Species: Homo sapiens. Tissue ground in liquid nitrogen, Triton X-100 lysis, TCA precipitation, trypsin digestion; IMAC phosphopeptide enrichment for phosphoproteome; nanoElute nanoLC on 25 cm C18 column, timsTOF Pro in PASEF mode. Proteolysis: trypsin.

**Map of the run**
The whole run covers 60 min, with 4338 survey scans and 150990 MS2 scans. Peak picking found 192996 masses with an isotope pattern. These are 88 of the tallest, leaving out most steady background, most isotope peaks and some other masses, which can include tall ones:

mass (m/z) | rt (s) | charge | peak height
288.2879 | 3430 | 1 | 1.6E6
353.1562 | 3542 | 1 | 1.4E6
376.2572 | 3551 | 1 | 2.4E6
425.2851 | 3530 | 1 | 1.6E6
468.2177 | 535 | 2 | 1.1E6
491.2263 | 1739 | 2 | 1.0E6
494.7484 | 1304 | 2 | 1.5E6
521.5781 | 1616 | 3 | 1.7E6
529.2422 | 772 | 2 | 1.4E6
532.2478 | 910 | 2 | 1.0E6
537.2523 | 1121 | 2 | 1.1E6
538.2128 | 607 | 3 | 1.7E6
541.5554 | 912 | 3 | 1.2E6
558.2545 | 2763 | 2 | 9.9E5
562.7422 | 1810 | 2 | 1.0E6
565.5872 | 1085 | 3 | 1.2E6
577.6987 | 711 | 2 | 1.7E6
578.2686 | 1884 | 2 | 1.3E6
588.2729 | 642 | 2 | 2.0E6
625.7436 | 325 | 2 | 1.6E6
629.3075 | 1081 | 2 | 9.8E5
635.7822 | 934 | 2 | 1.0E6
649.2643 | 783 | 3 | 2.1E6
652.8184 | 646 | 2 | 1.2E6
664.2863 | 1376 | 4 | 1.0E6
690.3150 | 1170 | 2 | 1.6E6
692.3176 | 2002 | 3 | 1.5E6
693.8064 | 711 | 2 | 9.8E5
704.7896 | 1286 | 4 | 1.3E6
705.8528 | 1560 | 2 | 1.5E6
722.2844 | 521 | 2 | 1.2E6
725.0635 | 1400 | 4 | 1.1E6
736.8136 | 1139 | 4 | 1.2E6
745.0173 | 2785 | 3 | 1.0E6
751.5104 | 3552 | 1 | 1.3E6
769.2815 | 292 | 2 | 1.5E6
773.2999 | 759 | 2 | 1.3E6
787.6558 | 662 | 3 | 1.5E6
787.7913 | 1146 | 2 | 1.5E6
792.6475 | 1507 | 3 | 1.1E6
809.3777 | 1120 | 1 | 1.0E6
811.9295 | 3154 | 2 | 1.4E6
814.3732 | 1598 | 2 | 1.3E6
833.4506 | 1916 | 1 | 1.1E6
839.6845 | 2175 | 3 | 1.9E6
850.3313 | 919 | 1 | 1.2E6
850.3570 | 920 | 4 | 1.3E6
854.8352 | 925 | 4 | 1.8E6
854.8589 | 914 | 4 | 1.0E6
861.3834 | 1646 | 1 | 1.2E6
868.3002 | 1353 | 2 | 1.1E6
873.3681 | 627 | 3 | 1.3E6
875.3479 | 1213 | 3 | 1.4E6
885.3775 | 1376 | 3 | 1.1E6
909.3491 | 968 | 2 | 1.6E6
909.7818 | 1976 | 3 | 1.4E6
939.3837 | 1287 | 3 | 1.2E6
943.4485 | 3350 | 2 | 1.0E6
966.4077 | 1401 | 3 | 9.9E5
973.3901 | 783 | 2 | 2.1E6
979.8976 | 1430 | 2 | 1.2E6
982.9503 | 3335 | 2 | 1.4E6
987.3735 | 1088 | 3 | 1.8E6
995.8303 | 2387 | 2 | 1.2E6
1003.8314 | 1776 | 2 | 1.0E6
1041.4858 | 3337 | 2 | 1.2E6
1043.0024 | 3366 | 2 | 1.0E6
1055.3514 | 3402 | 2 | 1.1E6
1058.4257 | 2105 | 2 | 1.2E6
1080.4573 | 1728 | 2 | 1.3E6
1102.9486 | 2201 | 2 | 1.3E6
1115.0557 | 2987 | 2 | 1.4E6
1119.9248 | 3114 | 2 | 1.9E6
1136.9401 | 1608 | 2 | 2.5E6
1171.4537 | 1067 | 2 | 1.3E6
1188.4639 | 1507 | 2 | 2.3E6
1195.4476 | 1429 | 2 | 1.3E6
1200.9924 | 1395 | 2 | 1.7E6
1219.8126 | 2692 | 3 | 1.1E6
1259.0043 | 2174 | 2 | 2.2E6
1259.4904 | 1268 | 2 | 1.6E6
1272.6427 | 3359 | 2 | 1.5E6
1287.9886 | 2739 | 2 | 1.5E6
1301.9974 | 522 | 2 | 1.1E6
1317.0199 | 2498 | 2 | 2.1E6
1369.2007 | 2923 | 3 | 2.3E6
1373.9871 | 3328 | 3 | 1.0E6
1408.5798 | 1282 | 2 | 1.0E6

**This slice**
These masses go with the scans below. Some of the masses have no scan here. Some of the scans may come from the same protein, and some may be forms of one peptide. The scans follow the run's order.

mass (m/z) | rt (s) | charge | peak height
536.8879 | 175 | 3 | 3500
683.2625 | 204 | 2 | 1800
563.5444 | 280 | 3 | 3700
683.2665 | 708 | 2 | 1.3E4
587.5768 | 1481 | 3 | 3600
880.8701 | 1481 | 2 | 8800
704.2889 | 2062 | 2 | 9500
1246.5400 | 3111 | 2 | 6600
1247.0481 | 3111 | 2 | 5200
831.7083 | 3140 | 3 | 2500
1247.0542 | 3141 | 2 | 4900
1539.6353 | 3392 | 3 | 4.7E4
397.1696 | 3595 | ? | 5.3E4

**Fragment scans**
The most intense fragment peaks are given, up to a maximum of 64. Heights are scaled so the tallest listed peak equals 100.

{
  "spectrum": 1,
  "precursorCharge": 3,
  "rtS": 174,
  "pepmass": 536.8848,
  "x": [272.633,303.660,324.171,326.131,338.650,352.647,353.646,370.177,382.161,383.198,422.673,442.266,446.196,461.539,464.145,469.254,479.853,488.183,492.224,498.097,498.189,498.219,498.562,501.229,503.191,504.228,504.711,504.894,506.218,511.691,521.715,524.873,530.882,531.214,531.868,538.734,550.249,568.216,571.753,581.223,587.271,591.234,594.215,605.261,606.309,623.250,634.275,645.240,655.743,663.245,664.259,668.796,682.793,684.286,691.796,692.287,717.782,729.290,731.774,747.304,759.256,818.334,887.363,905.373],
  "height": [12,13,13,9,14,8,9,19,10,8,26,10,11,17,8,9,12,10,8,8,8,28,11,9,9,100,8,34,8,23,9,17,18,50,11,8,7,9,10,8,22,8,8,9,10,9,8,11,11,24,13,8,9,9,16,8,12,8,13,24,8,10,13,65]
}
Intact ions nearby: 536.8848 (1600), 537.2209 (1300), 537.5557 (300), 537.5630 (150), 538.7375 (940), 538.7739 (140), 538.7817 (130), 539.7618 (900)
Ranked matches:
1. SRGS[Phospho]VHSAC[Carbamidomethyl]SSEHK: 0.55
2. S[Phospho]RGSVHSAC[Carbamidomethyl]SSEHK: 0.40
Source protein: Trafficking protein particle complex subunit 10 (TRAPPC10, P48553)
Peak identities for the first candidate:
303.660 → b6-H3PO4++
352.647 → b6++
370.177 → b4-H3PO4
422.673 → b8-H2O++
469.254 → b5-H3PO4
503.191 → b9-NH3++
504.228 → prec-H3PO4+++
506.218 → b10-H3PO4++
511.691 → b9++
521.715 → y9++
530.882 → prec-H2O+++
531.214 → prec-NH3+++
587.271 → y5
606.309 → b6-H3PO4
634.275 → y12-H3PO4++
663.245 → b12++
682.793 → b13-H3PO4++
729.290 → y6-H2O
731.774 → b13++
747.304 → y6
818.334 → y7
887.363 → y8-H2O
905.373 → y8

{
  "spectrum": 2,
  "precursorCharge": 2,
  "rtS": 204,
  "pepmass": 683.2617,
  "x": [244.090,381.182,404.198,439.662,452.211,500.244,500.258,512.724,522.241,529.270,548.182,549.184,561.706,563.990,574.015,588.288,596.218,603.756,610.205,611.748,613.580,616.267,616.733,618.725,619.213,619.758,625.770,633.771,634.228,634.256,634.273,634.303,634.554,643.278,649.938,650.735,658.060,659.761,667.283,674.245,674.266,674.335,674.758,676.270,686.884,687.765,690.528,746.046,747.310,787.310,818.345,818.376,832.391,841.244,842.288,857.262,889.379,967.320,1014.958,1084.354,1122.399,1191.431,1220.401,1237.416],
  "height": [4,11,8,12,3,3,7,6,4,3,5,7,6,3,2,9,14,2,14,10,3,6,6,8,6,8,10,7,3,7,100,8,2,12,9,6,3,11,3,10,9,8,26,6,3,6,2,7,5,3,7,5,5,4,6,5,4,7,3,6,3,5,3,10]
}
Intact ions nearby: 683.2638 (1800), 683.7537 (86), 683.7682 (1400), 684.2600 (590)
Ranked matches:
1. GSVHS[Phospho]AC[Carbamidomethyl]SSEHK: 0.99
Source protein: Trafficking protein particle complex subunit 10 (TRAPPC10, P48553)
Peak identities:
381.182 → b4
500.244 → y4
512.724 → y9-H3PO4++
548.182 → b5
561.706 → y9++
610.205 → b11++
619.213 → b6
634.273 → prec-H3PO4++
674.266 → prec-H2O++
674.758 → prec-NH3++
747.310 → y6
818.345 → y7
967.320 → y8-H2O
1122.399 → y9

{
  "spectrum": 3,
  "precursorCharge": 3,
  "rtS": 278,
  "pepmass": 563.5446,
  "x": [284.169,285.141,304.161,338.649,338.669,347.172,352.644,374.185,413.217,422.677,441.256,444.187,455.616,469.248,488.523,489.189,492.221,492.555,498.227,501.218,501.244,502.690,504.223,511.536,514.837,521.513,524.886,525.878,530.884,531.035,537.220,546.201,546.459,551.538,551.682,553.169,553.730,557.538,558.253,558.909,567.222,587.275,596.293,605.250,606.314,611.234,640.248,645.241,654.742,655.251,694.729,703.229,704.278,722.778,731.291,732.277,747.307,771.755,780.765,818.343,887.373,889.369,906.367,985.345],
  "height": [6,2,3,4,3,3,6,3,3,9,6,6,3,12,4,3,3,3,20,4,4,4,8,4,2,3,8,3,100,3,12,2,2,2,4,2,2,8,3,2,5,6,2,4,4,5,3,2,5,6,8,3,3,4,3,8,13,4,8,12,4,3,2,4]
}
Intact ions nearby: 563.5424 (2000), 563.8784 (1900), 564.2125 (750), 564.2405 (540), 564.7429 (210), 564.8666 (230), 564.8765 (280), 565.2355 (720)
Compared with scan 2, the neutral mass is about 323.10 Da heavier. Recurring here: scan 2's y6 and y7. Shifted by that mass, divided by the ion's charge: scan 2's b4 to 704.278 (b6 here), b11++ to 771.755 (b13++ here).
Ranked matches:
1. S[Phospho]RGSVHS[Phospho]AC[Carbamidomethyl]SSEHK: 0.65
2. SRGS[Phospho]VHS[Phospho]AC[Carbamidomethyl]SSEHK: 0.35
Source protein: Trafficking protein particle complex subunit 10 (TRAPPC10, P48553)
Peak identities for the first candidate:
284.169 → y2
285.141 → y5-H2O++
352.644 → b6++
413.217 → y3
422.677 → b8-H3PO4++
444.187 → y8-H3PO4++
469.248 → b5-H3PO4
502.690 → b9-H3PO4++
530.884 → prec-H3PO4+++
546.201 → b10-H3PO4++
551.682 → b9++
557.538 → prec-H2O+++
567.222 → b5
587.275 → y5
606.314 → b6-H3PO4
611.234 → y10++
654.742 → y11++
694.729 → b12-NH3++
703.229 → b12++
704.278 → b6
722.778 → b13-H3PO4++
747.307 → y6
771.755 → b13++
818.343 → y7
887.373 → y8-H3PO4
985.345 → y8

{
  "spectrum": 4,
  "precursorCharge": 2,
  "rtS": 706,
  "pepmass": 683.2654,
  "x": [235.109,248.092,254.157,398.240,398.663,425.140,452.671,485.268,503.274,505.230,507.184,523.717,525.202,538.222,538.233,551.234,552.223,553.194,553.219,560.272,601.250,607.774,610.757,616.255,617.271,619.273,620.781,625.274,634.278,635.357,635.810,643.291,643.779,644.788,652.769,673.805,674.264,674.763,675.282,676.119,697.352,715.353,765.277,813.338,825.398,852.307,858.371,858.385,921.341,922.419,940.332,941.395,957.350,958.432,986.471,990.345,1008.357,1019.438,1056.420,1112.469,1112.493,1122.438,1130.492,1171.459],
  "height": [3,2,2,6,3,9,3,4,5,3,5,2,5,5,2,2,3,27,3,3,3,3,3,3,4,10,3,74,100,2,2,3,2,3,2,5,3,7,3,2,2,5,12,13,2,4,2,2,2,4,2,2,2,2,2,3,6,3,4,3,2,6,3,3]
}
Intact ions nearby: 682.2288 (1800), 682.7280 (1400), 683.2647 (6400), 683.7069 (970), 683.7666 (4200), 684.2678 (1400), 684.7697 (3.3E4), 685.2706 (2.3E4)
Ranked matches:
1. HGDDQPDSS[Phospho]SLK: 0.50
2. HGDDQPDSSS[Phospho]LK: 0.45
Source protein: Trafficking protein particle complex subunit 10 (TRAPPC10, P48553)
Peak identities for the first candidate:
398.663 → y7-NH3++
425.140 → b4
503.274 → y5-H3PO4
525.202 → a5
553.194 → b5
601.250 → y5
634.278 → prec-H3PO4++
674.264 → prec-H2O++
674.763 → prec-NH3++
715.353 → y7-H3PO4
765.277 → b7
813.338 → y7
852.307 → b8
921.341 → b9-H3PO4
941.395 → y8
958.432 → y9-H3PO4
1008.357 → b10-H3PO4
1056.420 → y9
1130.492 → y11-H3PO4
1171.459 → y10

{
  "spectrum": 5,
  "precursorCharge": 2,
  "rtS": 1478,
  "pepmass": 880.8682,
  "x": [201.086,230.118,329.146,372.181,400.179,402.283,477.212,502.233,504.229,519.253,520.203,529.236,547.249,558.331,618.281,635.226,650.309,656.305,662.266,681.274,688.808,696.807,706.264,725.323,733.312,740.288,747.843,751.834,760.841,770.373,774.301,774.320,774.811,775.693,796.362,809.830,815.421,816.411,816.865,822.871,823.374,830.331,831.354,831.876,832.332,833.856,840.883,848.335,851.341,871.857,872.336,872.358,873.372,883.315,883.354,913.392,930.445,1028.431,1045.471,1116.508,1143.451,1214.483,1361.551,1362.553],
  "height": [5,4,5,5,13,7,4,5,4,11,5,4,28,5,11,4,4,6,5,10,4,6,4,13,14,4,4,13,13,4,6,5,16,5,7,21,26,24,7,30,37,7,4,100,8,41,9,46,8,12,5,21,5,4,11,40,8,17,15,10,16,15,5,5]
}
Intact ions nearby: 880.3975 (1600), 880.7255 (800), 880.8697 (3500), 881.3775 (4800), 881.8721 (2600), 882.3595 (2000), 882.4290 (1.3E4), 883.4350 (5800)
Ranked matches:
1. AAAGEFADDPC[Carbamidomethyl]SS[Phospho]VKR: 0.70
2. AAAGEFADDPC[Carbamidomethyl]S[Phospho]SVKR: 0.25
Source protein: Catenin alpha-1 (CTNNA1, P35221)
Peak identities for the first candidate:
329.146 → internal AAGE
400.179 → b5
402.283 → y3
519.253 → a6
529.236 → b6-H2O
547.249 → b6
558.331 → y5-H3PO4
618.281 → b7
656.305 → y5
681.274 → y11++
696.807 → y12-H3PO4++
725.323 → y13-H3PO4++
733.312 → b8
760.841 → y14-H3PO4++
774.320 → y13++
796.362 → y15-H3PO4++
809.830 → y14++
815.421 → y7-H3PO4
830.331 → b9-H2O
831.876 → prec-H3PO4++
848.335 → b9
871.857 → prec-H2O++
872.358 → prec-NH3++
913.392 → y7
930.445 → y8-H3PO4
1028.431 → y8
1045.471 → y9-H3PO4
1116.508 → y10-H3PO4
1143.451 → y9
1214.483 → y10
1361.551 → y11
1362.553 → y11 iso1

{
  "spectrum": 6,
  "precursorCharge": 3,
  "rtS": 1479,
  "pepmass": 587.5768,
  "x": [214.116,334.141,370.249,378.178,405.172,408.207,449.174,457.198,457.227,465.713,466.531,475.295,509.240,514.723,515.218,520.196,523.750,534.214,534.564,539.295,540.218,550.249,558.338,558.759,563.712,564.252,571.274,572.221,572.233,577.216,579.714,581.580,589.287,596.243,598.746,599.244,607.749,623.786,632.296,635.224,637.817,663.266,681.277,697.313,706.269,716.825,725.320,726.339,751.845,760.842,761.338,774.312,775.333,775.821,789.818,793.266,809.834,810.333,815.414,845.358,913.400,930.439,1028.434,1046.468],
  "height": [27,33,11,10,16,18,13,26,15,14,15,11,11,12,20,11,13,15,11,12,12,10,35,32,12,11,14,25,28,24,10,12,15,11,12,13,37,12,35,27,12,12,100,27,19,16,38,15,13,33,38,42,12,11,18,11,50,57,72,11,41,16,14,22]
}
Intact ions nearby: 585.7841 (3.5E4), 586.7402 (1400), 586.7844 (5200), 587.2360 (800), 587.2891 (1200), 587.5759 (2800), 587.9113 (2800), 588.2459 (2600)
Ranked matches:
1. AAAGEFADDPC[Carbamidomethyl]SS[Phospho]VKR: 0.70
2. AAAGEFADDPC[Carbamidomethyl]S[Phospho]SVKR: 0.30
Source protein: Catenin alpha-1 (CTNNA1, P35221)
Peak identities for the first candidate:
214.116 → b3
334.141 → internal GEF
408.207 → y7-H3PO4++
457.198 → y7++
514.723 → y8++
558.338 → y5-H3PO4
558.759 → y10-H3PO4++
563.712 → y9-NH3++
572.233 → y9++
581.580 → prec-H2O+++
598.746 → y10-H2O++
599.244 → y10-NH3++
607.749 → y10++
632.296 → y11-H3PO4++
681.277 → y11++
725.320 → y13-H3PO4++
760.842 → y14-H3PO4++
761.338 → y14-H3PO4++ iso1
774.312 → y13++
809.834 → y14++
810.333 → y14++ iso1
815.414 → y7-H3PO4
845.358 → y15++
913.400 → y7
930.439 → y8-H3PO4
1028.434 → y8

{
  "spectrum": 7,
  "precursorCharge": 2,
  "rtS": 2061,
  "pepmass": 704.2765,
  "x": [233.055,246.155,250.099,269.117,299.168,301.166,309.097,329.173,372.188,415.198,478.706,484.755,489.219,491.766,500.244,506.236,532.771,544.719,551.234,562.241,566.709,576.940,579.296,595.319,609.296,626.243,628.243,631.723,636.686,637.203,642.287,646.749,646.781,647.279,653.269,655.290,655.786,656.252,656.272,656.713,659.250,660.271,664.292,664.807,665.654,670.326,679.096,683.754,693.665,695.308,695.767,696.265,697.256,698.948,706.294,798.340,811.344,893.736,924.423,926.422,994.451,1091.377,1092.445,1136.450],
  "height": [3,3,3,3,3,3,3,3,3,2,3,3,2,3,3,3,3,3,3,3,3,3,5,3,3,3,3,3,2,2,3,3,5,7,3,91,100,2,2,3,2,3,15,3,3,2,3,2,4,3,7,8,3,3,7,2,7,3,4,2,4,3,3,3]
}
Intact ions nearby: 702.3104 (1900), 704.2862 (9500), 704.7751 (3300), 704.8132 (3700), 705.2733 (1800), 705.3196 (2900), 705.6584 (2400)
Ranked matches:
1. S[Phospho]C[Carbamidomethyl]GVIS[Phospho]MPVAAR: 0.90
Source protein: Trafficking protein particle complex subunit 10 (TRAPPC10, P48553)
Peak identities:
246.155 → y2
655.290 → prec-H3PO4++
655.786 → prec-H3PO4++ iso1
695.767 → prec-NH3++
696.265 → prec-NH3++ iso1
811.344 → y7
924.423 → y8
1091.377 → b9

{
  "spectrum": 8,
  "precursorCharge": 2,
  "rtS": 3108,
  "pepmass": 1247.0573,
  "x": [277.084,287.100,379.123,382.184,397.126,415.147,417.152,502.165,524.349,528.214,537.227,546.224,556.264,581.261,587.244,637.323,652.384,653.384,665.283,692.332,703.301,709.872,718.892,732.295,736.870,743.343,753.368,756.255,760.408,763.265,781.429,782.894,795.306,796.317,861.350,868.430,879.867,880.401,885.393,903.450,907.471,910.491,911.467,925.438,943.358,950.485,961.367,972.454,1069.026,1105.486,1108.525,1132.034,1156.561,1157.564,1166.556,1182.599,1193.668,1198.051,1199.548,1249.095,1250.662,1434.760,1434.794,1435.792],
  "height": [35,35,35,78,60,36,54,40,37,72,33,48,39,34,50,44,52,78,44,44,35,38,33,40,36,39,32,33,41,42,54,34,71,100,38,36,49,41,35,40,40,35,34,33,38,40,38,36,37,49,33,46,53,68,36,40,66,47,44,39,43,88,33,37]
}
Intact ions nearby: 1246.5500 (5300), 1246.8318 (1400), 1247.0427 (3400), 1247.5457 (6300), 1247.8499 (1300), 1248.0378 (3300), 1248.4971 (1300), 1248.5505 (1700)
Ranked matches:
1. QESSSS[Phospho]LEMPSGVALEEGAHVLR: 0.30
2. QESSS[Phospho]SLEMPSGVALEEGAHVLR: 0.25
3. QESS[Phospho]SSLEMPSGVALEEGAHVLR: 0.15
4. QES[Phospho]SSSLEMPSGVALEEGAHVLR: 0.15
Source protein: Trafficking protein particle complex subunit 10 (TRAPPC10, P48553)
Peak identities for the first candidate:
415.147 → b4-NH3
502.165 → b5-NH3
652.384 → y6
781.429 → y7
910.491 → y8
1193.668 → y11
1250.662 → y12
1434.760 → y14

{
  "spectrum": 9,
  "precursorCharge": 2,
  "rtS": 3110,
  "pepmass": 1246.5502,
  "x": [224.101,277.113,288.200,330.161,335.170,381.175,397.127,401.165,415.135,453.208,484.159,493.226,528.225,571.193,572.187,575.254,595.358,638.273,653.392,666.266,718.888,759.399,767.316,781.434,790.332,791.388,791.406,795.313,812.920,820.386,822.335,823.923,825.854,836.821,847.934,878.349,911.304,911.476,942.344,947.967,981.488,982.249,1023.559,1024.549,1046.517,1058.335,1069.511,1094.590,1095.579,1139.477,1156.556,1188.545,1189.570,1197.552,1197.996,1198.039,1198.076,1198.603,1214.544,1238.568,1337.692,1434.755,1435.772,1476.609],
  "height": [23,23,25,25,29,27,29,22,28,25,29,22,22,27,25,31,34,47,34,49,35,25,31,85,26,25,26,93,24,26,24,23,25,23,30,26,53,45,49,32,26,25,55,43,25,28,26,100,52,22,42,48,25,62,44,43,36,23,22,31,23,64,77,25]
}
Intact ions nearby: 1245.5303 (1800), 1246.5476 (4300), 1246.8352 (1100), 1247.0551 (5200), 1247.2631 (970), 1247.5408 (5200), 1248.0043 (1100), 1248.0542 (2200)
Ranked matches:
1. [Gln->pyro-Glu]-QESS[Phospho]SSLEM[Oxidation]PSGVALEEGAHVLR: 0.35
2. [Gln->pyro-Glu]-QESSS[Phospho]SLEM[Oxidation]PSGVALEEGAHVLR: 0.25
3. [Gln->pyro-Glu]-QESSSS[Phospho]LEM[Oxidation]PSGVALEEGAHVLR: 0.15
4. [Gln->pyro-Glu]-QES[Phospho]SSSLEM[Oxidation]PSGVALEEGAHVLR: 0.15
Source protein: Trafficking protein particle complex subunit 10 (TRAPPC10, P48553)
Peak identities for the first candidate:
288.200 → y2
484.159 → b5-H3PO4
571.193 → b6-H3PO4
595.358 → y5
759.399 → y15-CH4SO++
781.434 → y7
791.406 → y15++
911.304 → b8
1023.559 → y9
1058.335 → b9
1094.590 → y10
1197.552 → prec-H3PO4++
1214.544 → prec-CH4SO++
1337.692 → y13
1434.755 → y14

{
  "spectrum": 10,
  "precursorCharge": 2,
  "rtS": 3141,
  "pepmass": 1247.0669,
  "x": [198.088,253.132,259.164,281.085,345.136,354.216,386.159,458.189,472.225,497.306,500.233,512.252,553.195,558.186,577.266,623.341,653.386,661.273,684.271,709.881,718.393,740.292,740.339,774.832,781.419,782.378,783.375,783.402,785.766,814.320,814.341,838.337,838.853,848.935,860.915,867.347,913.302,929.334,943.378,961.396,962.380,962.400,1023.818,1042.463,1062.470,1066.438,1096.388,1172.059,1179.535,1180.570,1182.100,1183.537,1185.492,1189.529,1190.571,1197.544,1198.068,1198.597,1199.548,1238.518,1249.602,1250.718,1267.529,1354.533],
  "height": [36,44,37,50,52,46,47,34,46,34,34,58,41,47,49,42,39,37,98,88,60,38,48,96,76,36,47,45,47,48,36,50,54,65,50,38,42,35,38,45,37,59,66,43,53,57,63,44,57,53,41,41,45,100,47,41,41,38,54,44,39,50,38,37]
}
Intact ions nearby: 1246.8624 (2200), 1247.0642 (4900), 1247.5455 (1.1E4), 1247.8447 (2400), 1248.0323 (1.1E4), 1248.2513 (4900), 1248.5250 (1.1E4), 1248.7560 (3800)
Ranked matches:
1. QESS[Phospho]SSLEMPSGVALEEGAHVLR: 0.15
2. GMQGAS[Phospho]ANTLNSETSTKRAAVYR: 0.15
3. QES[Phospho]SSSLEMPSGVALEEGAHVLR: 0.15
4. QESSS[Phospho]SLEMPSGVALEEGAHVLR: 0.10
Source protein: Trafficking protein particle complex subunit 10 (TRAPPC10, P48553), if the peptide is right
Peak identities for the first candidate:
345.136 → b3
781.419 → y7
783.402 → y15++
961.396 → b9-H3PO4
1198.068 → prec-H3PO4++

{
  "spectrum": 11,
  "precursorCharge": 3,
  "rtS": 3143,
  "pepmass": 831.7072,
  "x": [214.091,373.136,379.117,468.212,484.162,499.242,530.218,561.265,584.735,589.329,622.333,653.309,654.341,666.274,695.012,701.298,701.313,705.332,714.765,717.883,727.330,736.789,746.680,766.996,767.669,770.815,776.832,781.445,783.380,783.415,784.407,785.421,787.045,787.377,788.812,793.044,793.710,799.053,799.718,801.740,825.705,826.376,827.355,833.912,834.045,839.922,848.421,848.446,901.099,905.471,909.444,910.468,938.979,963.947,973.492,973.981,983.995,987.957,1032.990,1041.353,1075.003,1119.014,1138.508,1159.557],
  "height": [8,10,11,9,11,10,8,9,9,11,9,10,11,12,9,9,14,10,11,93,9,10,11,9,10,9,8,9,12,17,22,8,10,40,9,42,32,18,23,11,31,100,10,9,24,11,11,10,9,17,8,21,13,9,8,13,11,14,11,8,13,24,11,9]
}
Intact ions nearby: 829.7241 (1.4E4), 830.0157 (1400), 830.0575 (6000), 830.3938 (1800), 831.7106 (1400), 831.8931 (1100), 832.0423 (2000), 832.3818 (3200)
Ranked matches:
1. QESSSS[Phospho]LEMPSGVALEEGAHVLR: 0.80
Source protein: Trafficking protein particle complex subunit 10 (TRAPPC10, P48553), if the peptide is right
Peak identities:
701.313 → b7-H3PO4
717.883 → y14++
781.445 → y7
783.415 → y15++
799.053 → prec-H3PO4+++
825.705 → prec-H2O+++
910.468 → y8
938.979 → y18-H3PO4++
987.957 → y18++
1041.353 → b9-H2O
1075.003 → y20++

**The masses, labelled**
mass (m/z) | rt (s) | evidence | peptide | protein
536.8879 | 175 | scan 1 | SRGS[Phospho]VHSAC[Carbamidomethyl]SSEHK (site uncertain) | TRAPPC10
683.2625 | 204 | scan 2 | GSVHS[Phospho]AC[Carbamidomethyl]SSEHK | TRAPPC10
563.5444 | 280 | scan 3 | S[Phospho]RGSVHS[Phospho]AC[Carbamidomethyl]SSEHK (site uncertain) | TRAPPC10
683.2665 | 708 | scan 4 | HGDDQPDSS[Phospho]SLK (site uncertain) | TRAPPC10
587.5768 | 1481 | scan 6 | AAAGEFADDPC[Carbamidomethyl]SS[Phospho]VKR (site uncertain) | CTNNA1
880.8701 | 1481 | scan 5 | AAAGEFADDPC[Carbamidomethyl]SS[Phospho]VKR (site uncertain) | CTNNA1
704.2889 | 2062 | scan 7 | S[Phospho]C[Carbamidomethyl]GVIS[Phospho]MPVAAR | TRAPPC10
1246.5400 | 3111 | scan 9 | [Gln->pyro-Glu]-QESS[Phospho]SSLEM[Oxidation]PSGVALEEGAHVLR (site uncertain) | TRAPPC10
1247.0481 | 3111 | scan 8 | QESSSS[Phospho]LEMPSGVALEEGAHVLR (site uncertain) | TRAPPC10
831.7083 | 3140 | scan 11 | QESSSS[Phospho]LEMPSGVALEEGAHVLR (uncertain) | TRAPPC10, if the peptide is right
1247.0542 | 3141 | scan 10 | QESS[Phospho]SSLEMPSGVALEEGAHVLR (only a guess) | TRAPPC10, if the peptide is right
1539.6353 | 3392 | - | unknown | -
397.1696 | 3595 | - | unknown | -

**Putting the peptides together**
- Scans 1, 2, 3, 4, 7, 8 and 9: 5 peptides of Trafficking protein particle complex subunit 10 (TRAPPC10, P48553). These scans cover residues 706-728, 1129-1140 and 1194-1219 of its 1259 residues. Scans 10 and 11 may belong here too.